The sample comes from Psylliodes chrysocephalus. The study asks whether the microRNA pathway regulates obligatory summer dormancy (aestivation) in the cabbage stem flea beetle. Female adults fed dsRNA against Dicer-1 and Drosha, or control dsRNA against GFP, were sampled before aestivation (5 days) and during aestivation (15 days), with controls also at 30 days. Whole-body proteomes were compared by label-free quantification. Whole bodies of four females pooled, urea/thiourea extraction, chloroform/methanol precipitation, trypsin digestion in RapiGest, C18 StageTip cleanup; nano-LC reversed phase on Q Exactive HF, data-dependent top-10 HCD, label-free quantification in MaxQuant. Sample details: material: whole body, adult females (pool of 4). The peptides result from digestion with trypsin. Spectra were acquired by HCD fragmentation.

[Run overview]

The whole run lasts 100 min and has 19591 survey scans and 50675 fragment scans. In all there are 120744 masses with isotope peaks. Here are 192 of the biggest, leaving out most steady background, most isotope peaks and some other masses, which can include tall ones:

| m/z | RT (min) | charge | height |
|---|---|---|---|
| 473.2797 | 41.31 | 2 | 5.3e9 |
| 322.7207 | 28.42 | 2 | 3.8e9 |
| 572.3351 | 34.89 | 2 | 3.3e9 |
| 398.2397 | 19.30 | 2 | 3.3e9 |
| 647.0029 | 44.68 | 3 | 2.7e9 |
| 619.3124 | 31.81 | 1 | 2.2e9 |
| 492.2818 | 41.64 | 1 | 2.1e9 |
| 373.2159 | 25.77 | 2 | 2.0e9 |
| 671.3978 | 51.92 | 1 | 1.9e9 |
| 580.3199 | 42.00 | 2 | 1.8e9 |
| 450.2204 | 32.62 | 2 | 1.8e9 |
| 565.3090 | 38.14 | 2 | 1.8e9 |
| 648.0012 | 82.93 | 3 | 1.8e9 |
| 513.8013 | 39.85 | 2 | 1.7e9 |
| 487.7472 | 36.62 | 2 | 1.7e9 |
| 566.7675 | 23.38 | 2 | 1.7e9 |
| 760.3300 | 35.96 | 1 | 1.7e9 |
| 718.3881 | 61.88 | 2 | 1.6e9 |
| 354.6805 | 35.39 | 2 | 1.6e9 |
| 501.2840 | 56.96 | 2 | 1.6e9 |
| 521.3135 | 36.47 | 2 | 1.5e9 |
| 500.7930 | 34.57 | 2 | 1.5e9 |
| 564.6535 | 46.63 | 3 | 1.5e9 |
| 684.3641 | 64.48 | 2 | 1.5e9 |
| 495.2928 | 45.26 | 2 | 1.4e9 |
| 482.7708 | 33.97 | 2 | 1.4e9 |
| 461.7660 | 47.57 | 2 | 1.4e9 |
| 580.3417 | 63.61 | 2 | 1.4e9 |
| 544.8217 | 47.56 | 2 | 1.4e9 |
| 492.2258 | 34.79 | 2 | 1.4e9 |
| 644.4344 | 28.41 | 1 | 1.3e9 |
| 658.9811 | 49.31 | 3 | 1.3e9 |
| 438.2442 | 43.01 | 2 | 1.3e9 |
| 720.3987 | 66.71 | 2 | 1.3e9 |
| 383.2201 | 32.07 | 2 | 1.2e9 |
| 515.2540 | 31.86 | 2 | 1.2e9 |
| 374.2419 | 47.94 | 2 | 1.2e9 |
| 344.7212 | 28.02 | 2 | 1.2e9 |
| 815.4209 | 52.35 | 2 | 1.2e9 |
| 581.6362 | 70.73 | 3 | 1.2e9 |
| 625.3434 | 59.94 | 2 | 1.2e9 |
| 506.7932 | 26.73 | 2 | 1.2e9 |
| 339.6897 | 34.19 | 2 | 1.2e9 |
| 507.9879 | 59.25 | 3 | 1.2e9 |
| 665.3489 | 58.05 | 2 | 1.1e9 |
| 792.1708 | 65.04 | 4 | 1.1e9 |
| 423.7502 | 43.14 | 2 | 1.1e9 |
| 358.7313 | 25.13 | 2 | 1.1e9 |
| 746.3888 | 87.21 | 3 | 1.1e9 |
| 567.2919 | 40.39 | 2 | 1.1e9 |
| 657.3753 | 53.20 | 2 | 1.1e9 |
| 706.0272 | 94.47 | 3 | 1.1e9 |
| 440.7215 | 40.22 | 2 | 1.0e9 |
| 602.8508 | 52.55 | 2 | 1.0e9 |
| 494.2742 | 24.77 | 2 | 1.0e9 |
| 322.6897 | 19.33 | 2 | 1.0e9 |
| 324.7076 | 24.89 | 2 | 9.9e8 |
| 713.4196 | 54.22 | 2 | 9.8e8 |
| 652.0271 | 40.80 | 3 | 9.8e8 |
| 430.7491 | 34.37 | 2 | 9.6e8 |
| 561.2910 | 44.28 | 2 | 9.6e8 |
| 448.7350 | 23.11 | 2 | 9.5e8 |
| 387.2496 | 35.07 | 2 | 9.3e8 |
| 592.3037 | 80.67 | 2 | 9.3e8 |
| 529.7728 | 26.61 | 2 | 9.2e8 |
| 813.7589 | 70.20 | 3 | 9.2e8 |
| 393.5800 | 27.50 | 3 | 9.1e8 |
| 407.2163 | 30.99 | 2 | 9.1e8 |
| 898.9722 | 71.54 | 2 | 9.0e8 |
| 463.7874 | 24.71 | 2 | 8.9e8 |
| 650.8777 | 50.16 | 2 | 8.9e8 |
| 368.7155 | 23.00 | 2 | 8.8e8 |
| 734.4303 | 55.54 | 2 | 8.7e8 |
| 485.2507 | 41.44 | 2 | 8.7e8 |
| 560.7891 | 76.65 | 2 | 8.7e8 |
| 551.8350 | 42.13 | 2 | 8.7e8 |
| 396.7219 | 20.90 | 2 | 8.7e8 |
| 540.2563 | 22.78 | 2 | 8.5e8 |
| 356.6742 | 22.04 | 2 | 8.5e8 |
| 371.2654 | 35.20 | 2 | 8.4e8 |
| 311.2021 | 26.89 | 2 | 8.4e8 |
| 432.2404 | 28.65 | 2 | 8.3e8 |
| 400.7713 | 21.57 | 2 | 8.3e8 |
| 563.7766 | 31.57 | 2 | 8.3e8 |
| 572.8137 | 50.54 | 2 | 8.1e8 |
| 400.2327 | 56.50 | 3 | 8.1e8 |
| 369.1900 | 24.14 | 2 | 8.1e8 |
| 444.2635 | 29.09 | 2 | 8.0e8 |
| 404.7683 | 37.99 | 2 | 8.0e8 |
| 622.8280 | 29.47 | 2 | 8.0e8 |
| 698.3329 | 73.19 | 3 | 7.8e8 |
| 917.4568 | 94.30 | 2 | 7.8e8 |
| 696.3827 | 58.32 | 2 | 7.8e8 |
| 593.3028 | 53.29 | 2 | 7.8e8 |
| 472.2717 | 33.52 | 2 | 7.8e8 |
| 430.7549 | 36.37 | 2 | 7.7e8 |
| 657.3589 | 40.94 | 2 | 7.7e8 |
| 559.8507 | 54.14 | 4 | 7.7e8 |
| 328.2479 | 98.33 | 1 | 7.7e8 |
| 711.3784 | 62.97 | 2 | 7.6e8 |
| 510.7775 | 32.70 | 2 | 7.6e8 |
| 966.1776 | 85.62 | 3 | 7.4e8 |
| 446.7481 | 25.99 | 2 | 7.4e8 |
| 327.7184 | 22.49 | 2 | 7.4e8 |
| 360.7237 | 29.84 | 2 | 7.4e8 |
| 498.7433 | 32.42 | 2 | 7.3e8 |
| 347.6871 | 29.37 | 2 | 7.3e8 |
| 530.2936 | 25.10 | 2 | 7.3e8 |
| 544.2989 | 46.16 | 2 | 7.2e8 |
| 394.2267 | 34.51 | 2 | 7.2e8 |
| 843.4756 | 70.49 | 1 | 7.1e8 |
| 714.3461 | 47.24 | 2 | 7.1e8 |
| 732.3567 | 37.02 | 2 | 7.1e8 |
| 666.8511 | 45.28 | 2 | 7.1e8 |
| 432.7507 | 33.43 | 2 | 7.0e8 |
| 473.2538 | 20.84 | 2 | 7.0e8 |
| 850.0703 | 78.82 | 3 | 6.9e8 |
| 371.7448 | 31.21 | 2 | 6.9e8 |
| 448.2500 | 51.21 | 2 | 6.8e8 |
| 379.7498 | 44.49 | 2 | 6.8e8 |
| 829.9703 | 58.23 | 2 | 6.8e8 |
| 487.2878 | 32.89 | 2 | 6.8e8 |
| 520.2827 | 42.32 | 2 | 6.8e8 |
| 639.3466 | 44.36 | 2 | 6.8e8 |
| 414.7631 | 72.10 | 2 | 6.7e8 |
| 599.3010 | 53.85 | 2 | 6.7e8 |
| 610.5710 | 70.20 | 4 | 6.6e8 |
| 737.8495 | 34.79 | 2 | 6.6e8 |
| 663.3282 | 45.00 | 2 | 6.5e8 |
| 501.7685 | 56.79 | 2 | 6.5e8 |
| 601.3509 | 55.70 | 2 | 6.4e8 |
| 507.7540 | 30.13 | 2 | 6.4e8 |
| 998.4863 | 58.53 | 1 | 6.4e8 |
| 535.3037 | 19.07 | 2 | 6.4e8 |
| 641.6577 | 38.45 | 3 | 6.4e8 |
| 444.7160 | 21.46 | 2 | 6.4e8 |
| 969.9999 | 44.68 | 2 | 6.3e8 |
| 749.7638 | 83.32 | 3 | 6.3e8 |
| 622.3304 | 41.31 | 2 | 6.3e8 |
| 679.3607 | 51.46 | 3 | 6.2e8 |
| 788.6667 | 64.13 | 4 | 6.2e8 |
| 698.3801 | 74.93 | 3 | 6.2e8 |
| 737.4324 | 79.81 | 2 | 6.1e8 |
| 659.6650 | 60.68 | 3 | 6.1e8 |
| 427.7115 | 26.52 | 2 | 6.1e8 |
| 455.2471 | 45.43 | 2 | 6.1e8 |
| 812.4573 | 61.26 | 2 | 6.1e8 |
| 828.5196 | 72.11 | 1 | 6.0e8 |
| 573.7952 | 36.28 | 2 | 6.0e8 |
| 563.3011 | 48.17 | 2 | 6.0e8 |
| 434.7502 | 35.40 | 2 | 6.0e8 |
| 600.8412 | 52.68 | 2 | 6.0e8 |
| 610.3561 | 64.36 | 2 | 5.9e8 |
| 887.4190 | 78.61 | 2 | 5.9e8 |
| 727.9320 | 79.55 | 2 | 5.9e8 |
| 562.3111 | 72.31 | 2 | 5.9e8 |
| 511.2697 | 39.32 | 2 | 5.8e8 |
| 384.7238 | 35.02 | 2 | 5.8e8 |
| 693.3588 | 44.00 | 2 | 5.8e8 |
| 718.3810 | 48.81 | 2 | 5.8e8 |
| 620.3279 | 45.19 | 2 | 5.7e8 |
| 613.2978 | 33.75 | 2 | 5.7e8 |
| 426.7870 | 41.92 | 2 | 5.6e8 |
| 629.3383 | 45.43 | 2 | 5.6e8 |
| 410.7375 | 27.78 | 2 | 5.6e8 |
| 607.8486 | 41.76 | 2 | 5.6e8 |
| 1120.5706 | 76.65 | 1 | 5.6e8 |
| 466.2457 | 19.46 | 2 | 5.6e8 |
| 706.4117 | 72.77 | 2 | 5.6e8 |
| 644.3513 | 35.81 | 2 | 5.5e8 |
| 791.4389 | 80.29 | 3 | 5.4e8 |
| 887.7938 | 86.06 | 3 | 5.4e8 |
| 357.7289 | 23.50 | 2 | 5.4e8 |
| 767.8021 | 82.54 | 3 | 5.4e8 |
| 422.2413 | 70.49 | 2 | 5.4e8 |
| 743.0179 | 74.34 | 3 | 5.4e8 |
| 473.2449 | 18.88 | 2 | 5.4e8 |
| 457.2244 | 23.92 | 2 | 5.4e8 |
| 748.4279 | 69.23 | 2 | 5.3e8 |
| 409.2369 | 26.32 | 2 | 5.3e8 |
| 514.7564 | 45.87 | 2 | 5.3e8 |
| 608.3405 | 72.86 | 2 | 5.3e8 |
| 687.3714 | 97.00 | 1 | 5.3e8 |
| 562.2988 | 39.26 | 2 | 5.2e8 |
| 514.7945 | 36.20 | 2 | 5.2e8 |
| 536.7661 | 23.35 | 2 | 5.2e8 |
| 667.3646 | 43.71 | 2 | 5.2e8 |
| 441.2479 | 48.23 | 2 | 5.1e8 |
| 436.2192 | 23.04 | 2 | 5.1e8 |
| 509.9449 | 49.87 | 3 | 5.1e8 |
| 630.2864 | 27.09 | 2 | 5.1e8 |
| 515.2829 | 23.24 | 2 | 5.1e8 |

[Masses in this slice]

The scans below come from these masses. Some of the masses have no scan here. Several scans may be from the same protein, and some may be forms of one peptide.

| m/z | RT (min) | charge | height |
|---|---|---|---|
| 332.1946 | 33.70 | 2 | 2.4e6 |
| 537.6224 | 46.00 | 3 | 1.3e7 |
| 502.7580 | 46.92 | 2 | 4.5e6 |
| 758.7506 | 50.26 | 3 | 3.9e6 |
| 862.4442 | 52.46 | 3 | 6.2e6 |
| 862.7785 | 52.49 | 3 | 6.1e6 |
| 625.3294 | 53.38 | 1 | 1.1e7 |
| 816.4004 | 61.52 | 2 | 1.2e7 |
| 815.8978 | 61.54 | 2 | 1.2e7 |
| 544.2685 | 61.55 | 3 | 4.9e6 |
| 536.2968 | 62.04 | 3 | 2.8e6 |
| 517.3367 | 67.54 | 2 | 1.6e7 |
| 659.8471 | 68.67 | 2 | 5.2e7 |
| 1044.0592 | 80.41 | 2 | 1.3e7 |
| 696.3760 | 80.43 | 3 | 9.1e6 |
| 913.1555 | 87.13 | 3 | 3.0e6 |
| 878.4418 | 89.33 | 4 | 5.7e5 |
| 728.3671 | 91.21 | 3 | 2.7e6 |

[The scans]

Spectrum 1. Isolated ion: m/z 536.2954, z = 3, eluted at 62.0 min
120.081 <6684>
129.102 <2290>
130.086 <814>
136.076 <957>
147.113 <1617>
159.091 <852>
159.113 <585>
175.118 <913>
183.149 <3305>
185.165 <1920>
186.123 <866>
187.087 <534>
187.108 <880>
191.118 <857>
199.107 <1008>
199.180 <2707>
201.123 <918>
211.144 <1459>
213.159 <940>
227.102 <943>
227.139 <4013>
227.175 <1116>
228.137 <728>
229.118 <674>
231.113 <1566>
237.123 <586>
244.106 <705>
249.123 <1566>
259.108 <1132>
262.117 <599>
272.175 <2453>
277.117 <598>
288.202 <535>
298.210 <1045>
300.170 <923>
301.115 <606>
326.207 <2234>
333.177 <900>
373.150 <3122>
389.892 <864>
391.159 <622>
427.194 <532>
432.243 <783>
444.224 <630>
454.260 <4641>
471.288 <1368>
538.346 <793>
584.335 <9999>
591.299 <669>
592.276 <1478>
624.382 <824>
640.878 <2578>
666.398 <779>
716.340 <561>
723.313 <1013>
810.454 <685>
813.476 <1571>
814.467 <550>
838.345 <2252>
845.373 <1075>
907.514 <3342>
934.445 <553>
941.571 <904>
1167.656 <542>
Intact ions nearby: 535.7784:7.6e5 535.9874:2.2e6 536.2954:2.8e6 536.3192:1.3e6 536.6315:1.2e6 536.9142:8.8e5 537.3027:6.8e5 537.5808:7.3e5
Interpreted peaks:
120.081,immonium F
129.102,y1-H2O
130.086,y1-NH3
147.113,y1
159.091,immonium W
159.113,y3++
249.123,a2
259.108,b2-H2O
277.117,b2
373.150,b3-H2O
391.159,b3
454.260,y8++
591.299,internal PWGHI
624.382,y6
810.454,y7
907.514,y8
Plausible peptides:
1. EFNVPIPWGHIAVK (confident, 99%)
From: AB hydrolase-1 domain-containing protein (PSYICH_LOCUS123, A0A9P0C7U5)

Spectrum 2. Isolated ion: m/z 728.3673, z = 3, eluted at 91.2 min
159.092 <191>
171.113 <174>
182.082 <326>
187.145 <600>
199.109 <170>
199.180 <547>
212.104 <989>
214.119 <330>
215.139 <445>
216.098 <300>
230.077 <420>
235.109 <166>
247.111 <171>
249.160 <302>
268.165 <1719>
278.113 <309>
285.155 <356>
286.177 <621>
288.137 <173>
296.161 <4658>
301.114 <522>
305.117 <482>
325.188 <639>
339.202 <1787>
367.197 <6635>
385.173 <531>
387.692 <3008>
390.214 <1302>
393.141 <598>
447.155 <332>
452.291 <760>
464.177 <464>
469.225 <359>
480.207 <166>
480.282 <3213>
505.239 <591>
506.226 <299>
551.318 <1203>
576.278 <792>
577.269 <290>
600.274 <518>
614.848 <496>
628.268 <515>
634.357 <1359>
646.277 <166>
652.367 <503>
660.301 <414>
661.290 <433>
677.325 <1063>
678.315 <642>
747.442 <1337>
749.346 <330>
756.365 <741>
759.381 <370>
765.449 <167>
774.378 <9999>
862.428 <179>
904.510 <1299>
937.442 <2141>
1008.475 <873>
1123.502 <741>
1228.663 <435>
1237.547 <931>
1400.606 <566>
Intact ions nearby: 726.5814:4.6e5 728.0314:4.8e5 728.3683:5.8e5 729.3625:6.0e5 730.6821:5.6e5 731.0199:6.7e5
Interpreted peaks:
159.092,immonium W
171.113,internal PT-CO
187.145,internal TL-CO
199.109,internal PT
215.139,internal TL
230.077,internal ND
235.109,internal AY
268.165,internal LAT-H2O
278.113,internal YN
286.177,internal LAT
296.161,b3-NH3
301.114,internal NDA
367.197,b4-NH3
385.173,internal PTAD
387.692,y7++
390.214,y3
393.141,internal YND
464.177,internal YNDA
469.225,y8++
480.282,b5-NH3
505.239,y4
506.226,internal LYND
551.318,b6-NH3
576.278,y5
628.268,internal PTADGW
652.367,b7-NH3
660.301,y6-NH3
677.325,y6
756.365,y7-H2O
765.449,b8-NH3
774.378,y7
937.442,y8
1008.475,y9
1123.502,y10
1237.547,y11
1400.606,y12
Plausible peptides:
1. QLAALATLYNDAYPTADGWK via the M+1 peak (fairly confident, 90%)
2. Q(+0.98)LAALATLYNDAYPTADGWK (doubtful, 5%)
From: Uncharacterized protein (PSYICH_LOCUS10729, A0A9P0D4Q3)

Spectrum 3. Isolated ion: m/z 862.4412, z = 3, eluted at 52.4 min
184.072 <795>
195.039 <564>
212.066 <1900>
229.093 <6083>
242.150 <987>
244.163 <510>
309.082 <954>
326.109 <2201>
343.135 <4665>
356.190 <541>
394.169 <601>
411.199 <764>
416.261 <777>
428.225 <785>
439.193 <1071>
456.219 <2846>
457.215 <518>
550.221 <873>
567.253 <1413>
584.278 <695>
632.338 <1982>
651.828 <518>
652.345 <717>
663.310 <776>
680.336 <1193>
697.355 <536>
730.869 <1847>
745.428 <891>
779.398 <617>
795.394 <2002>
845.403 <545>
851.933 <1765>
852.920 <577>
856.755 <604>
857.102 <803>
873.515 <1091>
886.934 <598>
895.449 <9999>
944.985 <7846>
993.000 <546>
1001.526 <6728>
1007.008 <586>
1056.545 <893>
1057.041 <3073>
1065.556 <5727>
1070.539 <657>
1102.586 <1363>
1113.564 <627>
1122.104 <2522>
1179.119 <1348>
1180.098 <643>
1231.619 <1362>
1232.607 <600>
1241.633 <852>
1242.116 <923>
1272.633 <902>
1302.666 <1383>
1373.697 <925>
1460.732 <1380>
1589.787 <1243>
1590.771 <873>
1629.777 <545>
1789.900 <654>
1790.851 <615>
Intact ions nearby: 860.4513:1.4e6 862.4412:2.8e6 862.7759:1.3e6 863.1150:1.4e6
Interpreted peaks:
212.066,b2-NH3
229.093,b2
242.150,internal LQ
326.109,b3-NH3
343.135,b3
356.190,internal NLQ
416.261,y3
428.225,a4
439.193,b4-NH3
456.219,b4
567.253,b5-NH3
584.278,b5
632.338,y5
651.828,y11++
680.336,b6-NH3
697.355,b6
730.869,y13++
745.428,y6
779.398,b7-NH3
795.394,y14++
851.933,y15++
873.515,y7
886.934,y16-NH3++
895.449,y16++
944.985,y17++
1001.526,y18++
1056.545,y19-H2O++
1057.041,y19-NH3++
1065.556,y19++
1102.586,y9
1122.104,y20++
1179.119,y21++
1231.619,y10
1302.666,y11
1373.697,y12
1460.732,y13
1589.787,y14
1789.900,y16
Plausible peptides:
1. NNNLQLVSIESAAENDKISEQLR (confident, 99%)
From: C-type lectin domain-containing protein (PSYICH_LOCUS6389, A0A9P0CQZ1)

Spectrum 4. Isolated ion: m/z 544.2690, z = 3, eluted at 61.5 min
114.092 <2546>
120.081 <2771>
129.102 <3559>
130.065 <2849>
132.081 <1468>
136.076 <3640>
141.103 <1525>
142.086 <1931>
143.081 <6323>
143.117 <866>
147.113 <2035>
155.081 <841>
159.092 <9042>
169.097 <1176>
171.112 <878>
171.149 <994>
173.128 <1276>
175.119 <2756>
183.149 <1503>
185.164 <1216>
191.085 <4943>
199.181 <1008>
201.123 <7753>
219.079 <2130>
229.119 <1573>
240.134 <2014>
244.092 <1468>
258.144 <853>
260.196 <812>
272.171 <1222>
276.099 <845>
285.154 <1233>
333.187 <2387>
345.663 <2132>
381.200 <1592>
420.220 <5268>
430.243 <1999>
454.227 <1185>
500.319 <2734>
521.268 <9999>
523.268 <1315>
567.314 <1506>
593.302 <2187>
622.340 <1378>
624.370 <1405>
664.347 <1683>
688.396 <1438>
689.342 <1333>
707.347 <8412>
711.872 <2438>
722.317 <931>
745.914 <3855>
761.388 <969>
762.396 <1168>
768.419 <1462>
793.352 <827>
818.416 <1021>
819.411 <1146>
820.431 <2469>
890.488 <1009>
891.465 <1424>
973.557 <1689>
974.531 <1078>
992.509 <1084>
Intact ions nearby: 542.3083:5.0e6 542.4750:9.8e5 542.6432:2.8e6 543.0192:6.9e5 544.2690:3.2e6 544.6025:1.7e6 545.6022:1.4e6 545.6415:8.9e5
Interpreted peaks:
136.076,immonium Y
159.092,immonium W
173.128,internal SL-CO
175.119,y1
191.085,a2
201.123,internal SL
219.079,b2
240.134,internal GSL-H2O
258.144,internal GSL
276.099,b3
333.187,y3
345.663,y6-NH3++
420.220,y4
521.268,y5
689.342,y6-H2O
707.347,y6
722.317,b7-H2O
793.352,b8-H2O
820.431,y7
891.465,y8
992.509,y9
Plausible peptides:
1. SMGSLYTALWTSGTR (confident, 99%)
From: C-type lectin domain-containing protein (PSYICH_LOCUS6389, A0A9P0CQZ1)

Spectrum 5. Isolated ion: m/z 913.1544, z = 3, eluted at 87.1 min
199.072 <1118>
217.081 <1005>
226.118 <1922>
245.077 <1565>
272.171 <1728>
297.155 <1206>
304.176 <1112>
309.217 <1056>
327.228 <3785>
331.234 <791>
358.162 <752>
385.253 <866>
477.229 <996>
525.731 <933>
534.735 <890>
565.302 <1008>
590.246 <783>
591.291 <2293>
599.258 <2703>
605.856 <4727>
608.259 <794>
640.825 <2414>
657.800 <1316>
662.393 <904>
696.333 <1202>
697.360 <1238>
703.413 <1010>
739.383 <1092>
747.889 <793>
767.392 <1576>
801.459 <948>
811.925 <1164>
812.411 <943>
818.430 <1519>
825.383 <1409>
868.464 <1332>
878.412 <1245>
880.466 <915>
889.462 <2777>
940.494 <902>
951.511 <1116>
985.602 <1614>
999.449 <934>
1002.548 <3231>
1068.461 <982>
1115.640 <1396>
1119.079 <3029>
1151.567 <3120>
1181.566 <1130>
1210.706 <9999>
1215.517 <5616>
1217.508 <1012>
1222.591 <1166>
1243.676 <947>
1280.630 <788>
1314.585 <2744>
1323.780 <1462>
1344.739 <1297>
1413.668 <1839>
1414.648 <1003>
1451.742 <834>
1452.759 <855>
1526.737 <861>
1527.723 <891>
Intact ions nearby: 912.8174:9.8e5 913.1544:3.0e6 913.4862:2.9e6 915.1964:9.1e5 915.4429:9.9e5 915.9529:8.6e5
Interpreted peaks:
304.176,b2
477.229,y4
591.291,b11++
640.825,b12++
697.360,b13++
739.383,b7
747.889,b14++
811.925,b15++
818.430,y7
868.464,b16++
889.462,y8
951.511,b18-H2O++
1002.548,y9
1115.640,y10
1181.566,b11
1243.676,y11
1280.630,b12
1344.739,y12
Plausible peptides:
1. FRPGPPSDQAQVLTQLIADIIENSK (fairly confident, 90%)
From: Ribosomal RNA-processing protein 43 (PSYICH_LOCUS6227, A0A9P0G9U8)

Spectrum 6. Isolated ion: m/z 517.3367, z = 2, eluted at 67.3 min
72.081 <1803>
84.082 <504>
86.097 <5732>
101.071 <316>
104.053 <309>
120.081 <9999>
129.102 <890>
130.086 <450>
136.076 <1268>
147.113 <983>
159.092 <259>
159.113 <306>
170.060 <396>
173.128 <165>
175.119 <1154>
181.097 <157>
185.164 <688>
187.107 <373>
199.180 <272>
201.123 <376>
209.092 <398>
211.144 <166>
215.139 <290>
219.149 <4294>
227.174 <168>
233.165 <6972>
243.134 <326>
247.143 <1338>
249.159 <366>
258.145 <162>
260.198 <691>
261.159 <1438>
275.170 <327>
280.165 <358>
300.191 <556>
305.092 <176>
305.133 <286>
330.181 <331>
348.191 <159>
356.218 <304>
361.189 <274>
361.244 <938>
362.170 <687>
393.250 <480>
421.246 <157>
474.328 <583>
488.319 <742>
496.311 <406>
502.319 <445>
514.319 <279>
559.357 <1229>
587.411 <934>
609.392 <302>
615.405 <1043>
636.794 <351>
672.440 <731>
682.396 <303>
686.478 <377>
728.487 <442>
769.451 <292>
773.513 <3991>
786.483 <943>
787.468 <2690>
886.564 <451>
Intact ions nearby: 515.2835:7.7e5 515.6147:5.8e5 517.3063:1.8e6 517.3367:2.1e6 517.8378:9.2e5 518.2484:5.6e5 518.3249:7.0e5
Interpreted peaks:
72.081,immonium V
84.082,immonium K-NH3
86.097,immonium L/I
120.081,immonium F
129.102,y1-H2O
130.086,y1-NH3
147.113,y1
159.113,internal SV-CO
173.128,internal LS-CO
187.107,internal SV
199.180,internal LL-CO
201.123,internal LS
215.139,internal LT
227.174,internal LL
233.165,a2
260.198,y2
261.159,b2
300.191,internal LSV
330.181,b3-H2O
348.191,b3
361.244,y3
474.328,y4
587.411,y5
686.478,y6
773.513,y7
Plausible peptides:
1. FLSVLLTLK (confident, 99%)
From: long-chain-fatty-acid--CoA ligase (PSYICH_LOCUS13711, A0A9P0D114)

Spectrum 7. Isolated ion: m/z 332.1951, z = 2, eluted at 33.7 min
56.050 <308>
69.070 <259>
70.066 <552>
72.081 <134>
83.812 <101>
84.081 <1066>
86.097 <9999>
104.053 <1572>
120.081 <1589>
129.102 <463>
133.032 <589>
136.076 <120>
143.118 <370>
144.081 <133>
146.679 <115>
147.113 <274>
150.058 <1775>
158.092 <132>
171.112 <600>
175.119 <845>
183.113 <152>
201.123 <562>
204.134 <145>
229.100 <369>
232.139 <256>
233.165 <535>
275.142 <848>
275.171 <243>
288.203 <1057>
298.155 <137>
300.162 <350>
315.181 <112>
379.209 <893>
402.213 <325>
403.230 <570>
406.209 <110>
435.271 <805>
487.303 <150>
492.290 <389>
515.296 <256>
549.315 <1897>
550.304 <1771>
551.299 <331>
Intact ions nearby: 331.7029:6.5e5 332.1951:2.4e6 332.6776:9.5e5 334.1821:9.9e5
Interpreted peaks: none
Plausible peptides: no confident match

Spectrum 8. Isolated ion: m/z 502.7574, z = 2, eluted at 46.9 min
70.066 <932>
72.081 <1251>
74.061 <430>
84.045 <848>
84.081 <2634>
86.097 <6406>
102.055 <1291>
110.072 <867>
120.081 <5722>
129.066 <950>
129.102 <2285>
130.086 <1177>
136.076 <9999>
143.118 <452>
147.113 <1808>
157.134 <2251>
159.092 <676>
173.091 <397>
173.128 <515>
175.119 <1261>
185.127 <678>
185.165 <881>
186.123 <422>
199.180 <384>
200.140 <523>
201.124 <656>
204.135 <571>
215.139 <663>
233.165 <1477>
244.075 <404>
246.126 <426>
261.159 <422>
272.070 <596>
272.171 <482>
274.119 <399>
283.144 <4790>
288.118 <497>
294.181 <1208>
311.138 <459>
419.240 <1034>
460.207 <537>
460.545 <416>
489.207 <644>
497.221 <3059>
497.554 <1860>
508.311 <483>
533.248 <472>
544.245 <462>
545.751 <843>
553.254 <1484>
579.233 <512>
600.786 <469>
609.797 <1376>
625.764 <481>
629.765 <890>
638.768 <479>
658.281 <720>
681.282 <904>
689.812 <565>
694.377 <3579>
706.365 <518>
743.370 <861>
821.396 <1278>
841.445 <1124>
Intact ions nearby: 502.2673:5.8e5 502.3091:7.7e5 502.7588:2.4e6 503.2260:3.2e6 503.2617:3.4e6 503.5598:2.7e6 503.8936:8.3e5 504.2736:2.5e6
Interpreted peaks:
74.061,immonium T
84.045,immonium E-H2O
84.081,immonium K-NH3
86.097,immonium L/I
102.055,immonium E
120.081,immonium F
129.102,y1-H2O
130.086,y1-NH3
136.076,immonium Y
147.113,y1
215.139,internal TL
233.165,internal LF-CO
261.159,internal LF
283.144,a2
288.118,internal GET
294.181,y2
311.138,b2
508.311,y4
694.377,y6
841.445,y7
Plausible peptides:
1. YFGETLFK (confident, 98%)
From: AB hydrolase-1 domain-containing protein (PSYICH_LOCUS123, A0A9P0C7U5)

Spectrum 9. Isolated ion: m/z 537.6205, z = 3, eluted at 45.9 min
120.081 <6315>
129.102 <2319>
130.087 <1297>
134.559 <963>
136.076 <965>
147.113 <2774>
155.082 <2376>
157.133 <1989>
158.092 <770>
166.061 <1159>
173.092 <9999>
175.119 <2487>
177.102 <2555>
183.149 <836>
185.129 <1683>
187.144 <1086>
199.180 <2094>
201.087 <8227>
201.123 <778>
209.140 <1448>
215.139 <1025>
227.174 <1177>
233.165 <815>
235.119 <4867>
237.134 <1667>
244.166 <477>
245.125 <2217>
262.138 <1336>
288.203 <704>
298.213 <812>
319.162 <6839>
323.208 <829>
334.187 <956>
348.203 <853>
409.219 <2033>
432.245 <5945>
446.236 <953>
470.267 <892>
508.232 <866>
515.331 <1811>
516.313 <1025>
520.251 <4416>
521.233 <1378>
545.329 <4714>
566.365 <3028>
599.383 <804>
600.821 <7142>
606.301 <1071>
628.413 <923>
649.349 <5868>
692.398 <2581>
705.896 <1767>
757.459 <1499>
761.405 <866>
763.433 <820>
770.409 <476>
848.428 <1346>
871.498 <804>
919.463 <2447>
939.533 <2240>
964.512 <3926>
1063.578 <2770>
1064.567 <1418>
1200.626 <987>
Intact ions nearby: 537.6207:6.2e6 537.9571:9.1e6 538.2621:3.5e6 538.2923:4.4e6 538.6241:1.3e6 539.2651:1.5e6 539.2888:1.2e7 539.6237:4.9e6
Interpreted peaks:
120.081,immonium F
129.102,y1-H2O
130.087,y1-NH3
147.113,y1
173.092,a2
199.180,internal LI-CO
201.087,b2
209.140,internal HV-CO
227.174,internal LI
235.119,internal PH
237.134,internal HV
262.138,y2
319.162,y3
334.187,internal PHV
348.203,internal LPH
432.245,y4
446.236,internal NAFL
545.329,y5
600.821,y11++
606.301,internal PHVSNA
649.349,y12++
692.398,y6
705.896,y13++
761.405,y14-H2O++
763.433,y7
770.409,y14++
848.428,b8
919.463,b9
964.512,y9
1063.578,y10
1200.626,y11
Plausible peptides:
1. AELPHVSNAFLIGDK (confident, 99%)
From: long-chain-fatty-acid--CoA ligase (PSYICH_LOCUS13711, A0A9P0D114)

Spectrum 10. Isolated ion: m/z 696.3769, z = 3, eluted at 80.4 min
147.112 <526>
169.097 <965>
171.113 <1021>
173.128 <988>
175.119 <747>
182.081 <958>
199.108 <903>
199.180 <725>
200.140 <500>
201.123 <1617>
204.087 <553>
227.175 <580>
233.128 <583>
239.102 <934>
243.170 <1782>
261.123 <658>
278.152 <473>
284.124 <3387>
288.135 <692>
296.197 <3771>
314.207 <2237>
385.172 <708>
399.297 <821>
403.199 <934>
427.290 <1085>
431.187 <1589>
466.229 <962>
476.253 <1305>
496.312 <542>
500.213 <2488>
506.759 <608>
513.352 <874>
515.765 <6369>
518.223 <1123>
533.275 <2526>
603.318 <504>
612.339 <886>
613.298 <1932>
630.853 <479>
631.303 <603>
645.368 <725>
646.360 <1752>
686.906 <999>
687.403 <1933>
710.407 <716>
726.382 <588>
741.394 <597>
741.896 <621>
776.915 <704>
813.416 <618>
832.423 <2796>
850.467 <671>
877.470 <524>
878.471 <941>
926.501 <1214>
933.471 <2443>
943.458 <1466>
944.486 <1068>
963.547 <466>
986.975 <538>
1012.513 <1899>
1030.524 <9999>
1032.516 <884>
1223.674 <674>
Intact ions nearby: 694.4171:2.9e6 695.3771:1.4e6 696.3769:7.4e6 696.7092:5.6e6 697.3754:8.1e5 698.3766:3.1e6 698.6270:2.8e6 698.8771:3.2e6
Interpreted peaks:
147.112,y1
169.097,internal PA
171.113,internal LG
173.128,a2
199.108,internal PT
199.180,internal LL-CO
201.123,b2
227.175,internal LL
261.123,y2-NH3
278.152,y2
284.124,internal PAD
296.197,b3-H2O
314.207,b3
385.172,internal PTGE
399.297,a4
427.290,b4
476.253,y4
506.759,y10-H2O++
515.765,y10++
518.223,internal PADFS
533.275,y5
646.360,y6
710.407,b7
832.423,y8
926.501,b9-H2O
933.471,y9
1012.513,y10-H2O
1030.524,y10
Plausible peptides:
1. ISLLPADFSIPTGELGPTMK (confident, 99%)
From: long-chain-fatty-acid--CoA ligase (PSYICH_LOCUS13711, A0A9P0D114)

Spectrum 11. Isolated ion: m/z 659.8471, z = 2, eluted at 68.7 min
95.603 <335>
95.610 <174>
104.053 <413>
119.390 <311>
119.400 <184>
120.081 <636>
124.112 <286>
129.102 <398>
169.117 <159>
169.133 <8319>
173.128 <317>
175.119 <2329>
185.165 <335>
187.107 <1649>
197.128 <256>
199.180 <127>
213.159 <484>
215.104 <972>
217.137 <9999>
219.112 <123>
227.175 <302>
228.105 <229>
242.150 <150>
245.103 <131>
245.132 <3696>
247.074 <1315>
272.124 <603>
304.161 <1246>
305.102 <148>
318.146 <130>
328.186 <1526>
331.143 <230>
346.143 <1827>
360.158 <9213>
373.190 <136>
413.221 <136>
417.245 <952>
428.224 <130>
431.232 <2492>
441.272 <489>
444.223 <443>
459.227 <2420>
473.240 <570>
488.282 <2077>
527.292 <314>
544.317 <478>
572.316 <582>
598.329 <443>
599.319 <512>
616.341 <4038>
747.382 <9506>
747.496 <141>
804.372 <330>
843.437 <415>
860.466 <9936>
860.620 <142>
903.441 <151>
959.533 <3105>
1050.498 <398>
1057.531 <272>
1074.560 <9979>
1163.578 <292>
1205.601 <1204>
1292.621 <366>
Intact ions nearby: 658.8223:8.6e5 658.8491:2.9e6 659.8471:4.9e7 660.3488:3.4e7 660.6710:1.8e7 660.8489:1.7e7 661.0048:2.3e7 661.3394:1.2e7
Interpreted peaks:
104.053,immonium M
175.119,y1
185.165,internal VL-CO
187.107,internal DV-CO
213.159,internal VL
215.104,internal DV
217.137,a2
245.132,b2
247.074,internal MD
304.161,y2
328.186,internal DVL
331.143,internal MQA
346.143,internal MDV
360.158,b3
373.190,internal LMQ
417.245,y3
431.232,a4
459.227,b4
488.282,y4
544.317,a5
572.316,b5
598.329,y5-H2O
599.319,y5-NH3
616.341,y5
747.382,y6
843.437,y7-NH3
860.466,y7
959.533,y8
1057.531,y9-NH3
1074.560,y9
1205.601,y10
Plausible peptides:
1. LMDVLMQAIER (confident, 99%)
From: long-chain-fatty-acid--CoA ligase (PSYICH_LOCUS13711, A0A9P0D114)

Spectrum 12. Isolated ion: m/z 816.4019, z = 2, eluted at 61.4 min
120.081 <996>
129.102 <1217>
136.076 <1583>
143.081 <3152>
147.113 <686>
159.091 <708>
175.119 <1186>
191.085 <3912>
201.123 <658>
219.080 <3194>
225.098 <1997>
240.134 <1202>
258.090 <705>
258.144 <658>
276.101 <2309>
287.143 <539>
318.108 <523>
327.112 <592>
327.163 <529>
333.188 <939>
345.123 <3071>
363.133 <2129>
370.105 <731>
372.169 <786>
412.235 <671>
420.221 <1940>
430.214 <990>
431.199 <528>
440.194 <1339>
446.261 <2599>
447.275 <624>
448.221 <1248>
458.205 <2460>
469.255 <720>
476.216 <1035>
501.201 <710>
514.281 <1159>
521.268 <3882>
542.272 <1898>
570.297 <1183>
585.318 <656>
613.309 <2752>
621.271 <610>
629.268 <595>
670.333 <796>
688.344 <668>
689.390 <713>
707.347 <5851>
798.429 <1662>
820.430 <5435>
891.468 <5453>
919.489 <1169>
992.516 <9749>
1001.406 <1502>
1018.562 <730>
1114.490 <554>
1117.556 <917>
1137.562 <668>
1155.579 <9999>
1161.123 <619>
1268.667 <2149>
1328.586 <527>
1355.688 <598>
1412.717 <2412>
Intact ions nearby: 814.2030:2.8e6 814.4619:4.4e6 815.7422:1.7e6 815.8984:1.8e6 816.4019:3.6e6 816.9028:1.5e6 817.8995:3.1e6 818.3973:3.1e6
Interpreted peaks:
136.076,immonium Y
159.091,immonium W
175.119,y1
191.085,a2
201.123,internal SL
219.080,b2
240.134,internal GSL-H2O
258.090,b3-H2O
258.144,internal GSL
276.101,b3
333.188,y3
345.123,b4-H2O
363.133,b4
420.221,y4
448.221,a5
458.205,b5-H2O
476.216,b5
521.268,y5
621.271,b6-H2O
707.347,y6
820.430,y7
891.468,y8
992.516,y9
1137.562,y10-H2O
1155.579,y10
1268.667,y11
1355.688,y12
1412.717,y13
Plausible peptides:
1. SMGSLYTALWTSGTR via the M+1 peak (confident, 99%)
From: C-type lectin domain-containing protein (PSYICH_LOCUS6389, A0A9P0CQZ1)

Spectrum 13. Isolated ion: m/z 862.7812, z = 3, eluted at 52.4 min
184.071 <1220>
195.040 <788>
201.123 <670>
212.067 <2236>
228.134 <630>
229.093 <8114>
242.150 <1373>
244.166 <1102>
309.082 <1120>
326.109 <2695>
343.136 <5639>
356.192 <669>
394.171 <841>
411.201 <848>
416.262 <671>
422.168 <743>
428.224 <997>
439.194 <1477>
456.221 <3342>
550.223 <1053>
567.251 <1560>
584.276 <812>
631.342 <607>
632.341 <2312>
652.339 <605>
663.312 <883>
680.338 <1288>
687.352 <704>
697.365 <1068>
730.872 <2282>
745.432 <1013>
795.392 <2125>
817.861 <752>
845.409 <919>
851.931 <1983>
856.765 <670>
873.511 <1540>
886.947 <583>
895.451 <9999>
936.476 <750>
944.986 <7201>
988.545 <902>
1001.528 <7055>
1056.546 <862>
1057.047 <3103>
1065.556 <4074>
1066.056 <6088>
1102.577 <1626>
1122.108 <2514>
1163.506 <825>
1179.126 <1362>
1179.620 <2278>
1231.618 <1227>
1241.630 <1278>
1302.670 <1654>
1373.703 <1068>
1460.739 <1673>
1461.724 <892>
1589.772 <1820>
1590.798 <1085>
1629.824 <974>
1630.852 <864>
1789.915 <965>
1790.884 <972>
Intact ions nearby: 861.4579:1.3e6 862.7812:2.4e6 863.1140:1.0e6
Interpreted peaks:
201.123,internal SI
212.067,b2-NH3
228.134,internal NL
229.093,b2
242.150,internal LQ
326.109,b3-NH3
343.136,b3
356.192,internal NLQ
416.262,y3
428.224,a4
439.194,b4-NH3
456.221,b4
567.251,b5-NH3
584.276,b5
632.341,y5
680.338,b6-NH3
687.352,y12++
697.365,b6
730.872,y13++
795.392,y14++
851.931,y15++
856.765,precursor-NH3+++
873.511,y7
886.947,y16-NH3++
895.451,y16++
936.476,y17-NH3++
944.986,y17++
988.545,y8
1001.528,y18++
1056.546,y19-H2O++
1057.047,y19-NH3++
1065.556,y19++
1066.056,y19++ isotope
1102.577,y9
1122.108,y20++
1179.126,y21++
1179.620,y21++ isotope
1231.618,y10
1302.670,y11
1373.703,y12
1460.739,y13
1589.772,y14
1789.915,y16
Plausible peptides:
1. NNNLQLVSIESAAENDKISEQLR via the M+1 peak (confident, 99%)
From: C-type lectin domain-containing protein (PSYICH_LOCUS6389, A0A9P0CQZ1)

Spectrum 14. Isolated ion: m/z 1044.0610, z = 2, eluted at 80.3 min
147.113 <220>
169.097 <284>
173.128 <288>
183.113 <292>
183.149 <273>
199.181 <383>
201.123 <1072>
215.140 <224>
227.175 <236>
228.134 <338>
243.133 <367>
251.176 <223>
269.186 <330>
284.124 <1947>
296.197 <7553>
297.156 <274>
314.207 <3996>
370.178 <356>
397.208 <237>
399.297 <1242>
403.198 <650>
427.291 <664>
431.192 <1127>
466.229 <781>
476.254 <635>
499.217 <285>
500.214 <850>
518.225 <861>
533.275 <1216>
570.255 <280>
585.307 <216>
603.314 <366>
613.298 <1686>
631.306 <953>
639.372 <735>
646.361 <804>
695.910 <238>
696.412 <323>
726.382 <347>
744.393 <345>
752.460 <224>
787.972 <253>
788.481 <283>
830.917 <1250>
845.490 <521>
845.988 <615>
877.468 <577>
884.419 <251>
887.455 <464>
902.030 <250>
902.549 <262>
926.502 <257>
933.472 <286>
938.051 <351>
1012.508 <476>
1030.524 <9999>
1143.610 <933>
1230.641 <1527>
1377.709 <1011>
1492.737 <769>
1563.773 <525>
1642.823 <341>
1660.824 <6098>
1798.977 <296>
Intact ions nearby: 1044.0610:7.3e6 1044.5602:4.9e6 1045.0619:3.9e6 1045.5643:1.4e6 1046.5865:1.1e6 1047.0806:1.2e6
Same neutral mass as scan 10, in a different charge state and at about the same time. Recurring here: that scan's b3, b4, y1, y4, y5, y6, y9 and y10.
Interpreted peaks:
147.113,y1
169.097,internal PA
173.128,a2
183.113,b2-H2O
199.181,internal LL-CO
201.123,b2
215.140,internal EL-CO
227.175,internal LL
243.133,internal EL
284.124,internal PAD
296.197,b3-H2O
314.207,b3
397.208,internal LPAD
399.297,a4
427.291,b4
431.192,internal PADF
476.254,y4
518.225,internal PADFS
533.275,y5
631.306,internal PADFSI
646.361,y6
830.917,y16++
887.455,y17++
926.502,b9-H2O
933.472,y9
1012.508,y10-H2O
1030.524,y10
1143.610,y11
1230.641,y12
1377.709,y13
1492.737,y14
1563.773,y15
1642.823,y16-H2O
1660.824,y16
Plausible peptides:
1. ISLLPADFSIPTGELGPTMK (confident, 99%)
From: long-chain-fatty-acid--CoA ligase (PSYICH_LOCUS13711, A0A9P0D114)

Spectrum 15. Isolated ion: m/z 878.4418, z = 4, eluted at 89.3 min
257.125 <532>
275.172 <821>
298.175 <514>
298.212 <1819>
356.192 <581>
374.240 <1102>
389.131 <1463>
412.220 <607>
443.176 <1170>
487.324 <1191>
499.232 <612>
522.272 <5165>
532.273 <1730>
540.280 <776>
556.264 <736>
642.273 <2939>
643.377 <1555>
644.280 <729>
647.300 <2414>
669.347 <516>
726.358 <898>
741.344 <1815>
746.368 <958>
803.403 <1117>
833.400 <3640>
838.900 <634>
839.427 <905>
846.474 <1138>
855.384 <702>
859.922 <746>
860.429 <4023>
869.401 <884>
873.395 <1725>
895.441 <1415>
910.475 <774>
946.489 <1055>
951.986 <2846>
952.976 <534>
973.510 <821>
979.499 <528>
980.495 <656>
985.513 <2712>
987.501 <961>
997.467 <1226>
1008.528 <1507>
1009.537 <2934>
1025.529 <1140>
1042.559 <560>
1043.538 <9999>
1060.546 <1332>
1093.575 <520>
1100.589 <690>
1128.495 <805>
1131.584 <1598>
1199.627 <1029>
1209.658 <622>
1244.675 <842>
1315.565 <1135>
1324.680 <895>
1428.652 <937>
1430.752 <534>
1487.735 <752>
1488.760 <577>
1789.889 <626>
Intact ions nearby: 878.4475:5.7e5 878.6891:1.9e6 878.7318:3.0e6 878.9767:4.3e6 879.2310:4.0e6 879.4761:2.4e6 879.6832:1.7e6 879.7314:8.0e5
Interpreted peaks:
298.175,internal IPS
356.192,internal VQQ
412.220,internal PSVQ
443.176,internal PTDE
540.280,internal PSVQQ
556.264,internal PTDEL
643.377,y6
669.347,internal PTDELI
726.358,internal PSVQQW
803.403,y7
855.384,b9-H2O
860.429,y8
873.395,b9
973.510,y9
985.513,y18++
1060.546,y10
1131.584,y11
1244.675,y12
1315.565,b13
1428.652,b14
1430.752,y13
Plausible peptides:
1. TEVDAQTGAPTDELIPSVQQWLASLGC(+57.02)PAQTVK (fairly confident, 90%)
From: long-chain-fatty-acid--CoA ligase (PSYICH_LOCUS13711, A0A9P0D114)

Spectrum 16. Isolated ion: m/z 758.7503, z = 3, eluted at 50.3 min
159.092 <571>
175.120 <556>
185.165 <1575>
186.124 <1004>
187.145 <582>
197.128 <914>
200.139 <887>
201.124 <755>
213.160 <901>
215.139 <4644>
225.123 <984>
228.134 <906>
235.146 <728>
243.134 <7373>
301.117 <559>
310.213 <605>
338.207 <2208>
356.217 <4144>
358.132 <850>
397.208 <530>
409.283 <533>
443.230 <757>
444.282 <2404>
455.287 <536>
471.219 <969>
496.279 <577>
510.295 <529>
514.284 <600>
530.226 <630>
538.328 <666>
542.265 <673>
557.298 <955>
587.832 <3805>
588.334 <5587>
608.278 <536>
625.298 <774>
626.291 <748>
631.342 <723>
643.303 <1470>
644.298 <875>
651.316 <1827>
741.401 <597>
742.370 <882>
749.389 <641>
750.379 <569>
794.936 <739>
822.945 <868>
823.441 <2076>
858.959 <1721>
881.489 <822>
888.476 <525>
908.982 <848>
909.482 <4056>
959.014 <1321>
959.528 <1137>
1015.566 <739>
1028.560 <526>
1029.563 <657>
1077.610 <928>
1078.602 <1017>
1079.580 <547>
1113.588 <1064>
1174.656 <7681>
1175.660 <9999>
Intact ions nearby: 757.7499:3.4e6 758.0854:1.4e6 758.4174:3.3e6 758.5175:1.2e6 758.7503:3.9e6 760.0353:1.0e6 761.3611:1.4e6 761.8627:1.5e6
Interpreted peaks:
185.165,internal LV-CO
197.128,internal PV
200.139,internal QV-CO
201.124,internal VT
213.160,internal LV
215.139,a2
225.123,b2-H2O
228.134,internal QV
243.134,b2
338.207,b3-H2O
356.217,b3
455.287,b4
538.328,b5-H2O
587.832,y10++
588.334,y10++ isotope
631.342,y5
741.401,b8
823.441,y15++
858.959,y16++
881.489,y7
909.482,y17++
959.014,y18++
1015.566,y19++
1077.610,y9
1174.656,y10
1175.660,y10 isotope
Plausible peptides:
1. ELLVTAGGEN(+0.98)IPPVHIEQQVK via the M+2 peak (fairly confident, 90%)
From: long-chain-fatty-acid--CoA ligase (PSYICH_LOCUS13711, A0A9P0D114)

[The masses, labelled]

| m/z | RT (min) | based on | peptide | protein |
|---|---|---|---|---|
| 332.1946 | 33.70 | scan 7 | unknown | - |
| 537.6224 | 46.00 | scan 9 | AELPHVSNAFLIGDK | long-chain-fatty-acid--CoA ligase (A0A9P0D114) |
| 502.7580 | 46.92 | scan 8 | YFGETLFK | AB hydrolase-1 domain-containing protein (A0A9P0C7U5) |
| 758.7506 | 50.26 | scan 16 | ELLVTAGGEN(+0.98)IPPVHIEQQVK via the M+2 peak | long-chain-fatty-acid--CoA ligase (A0A9P0D114) |
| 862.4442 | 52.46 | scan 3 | NNNLQLVSIESAAENDKISEQLR | C-type lectin domain-containing protein (A0A9P0CQZ1) |
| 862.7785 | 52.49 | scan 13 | NNNLQLVSIESAAENDKISEQLR via the M+1 peak | C-type lectin domain-containing protein (A0A9P0CQZ1) |
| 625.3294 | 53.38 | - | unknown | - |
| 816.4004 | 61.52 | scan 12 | SMGSLYTALWTSGTR via the M+1 peak | C-type lectin domain-containing protein (A0A9P0CQZ1) |
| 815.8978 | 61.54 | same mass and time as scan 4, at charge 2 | SMGSLYTALWTSGTR | C-type lectin domain-containing protein (A0A9P0CQZ1) |
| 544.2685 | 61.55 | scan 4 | SMGSLYTALWTSGTR | C-type lectin domain-containing protein (A0A9P0CQZ1) |
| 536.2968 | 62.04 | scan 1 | EFNVPIPWGHIAVK | AB hydrolase-1 domain-containing protein (A0A9P0C7U5) |
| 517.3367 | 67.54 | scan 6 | FLSVLLTLK | long-chain-fatty-acid--CoA ligase (A0A9P0D114) |
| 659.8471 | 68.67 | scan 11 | LMDVLMQAIER | long-chain-fatty-acid--CoA ligase (A0A9P0D114) |
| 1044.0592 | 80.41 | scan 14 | ISLLPADFSIPTGELGPTMK | long-chain-fatty-acid--CoA ligase (A0A9P0D114) |
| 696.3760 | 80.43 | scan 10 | ISLLPADFSIPTGELGPTMK | long-chain-fatty-acid--CoA ligase (A0A9P0D114) |
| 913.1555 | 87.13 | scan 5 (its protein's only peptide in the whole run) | FRPGPPSDQAQVLTQLIADIIENSK | Ribosomal RNA-processing protein 43 (A0A9P0G9U8) (rests on one peptide) |
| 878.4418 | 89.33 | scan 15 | TEVDAQTGAPTDELIPSVQQWLASLGC(+57.02)PAQTVK | long-chain-fatty-acid--CoA ligase (A0A9P0D114) |
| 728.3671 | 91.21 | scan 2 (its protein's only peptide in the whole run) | QLAALATLYNDAYPTADGWK via the M+1 peak | Uncharacterized protein (A0A9P0D4Q3) (rests on one peptide) |

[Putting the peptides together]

- Scans 1 and 8: 2 peptides of AB hydrolase-1 domain-containing protein (PSYICH_LOCUS123, A0A9P0C7U5). These scans cover residues 15-28 and 187-194 of its 309 residues.
- Scans 3, 4, 12 and 13: 2 peptides of C-type lectin domain-containing protein (PSYICH_LOCUS6389, A0A9P0CQZ1). These scans cover residues 57-94 of its 161 residues.
- Scans 6, 9, 10, 11, 14, 15 and 16: 6 peptides of long-chain-fatty-acid--CoA ligase (PSYICH_LOCUS13711, A0A9P0D114). These scans cover residues 561-596, 599-640, 651-661 and 676-695 of its 714 residues.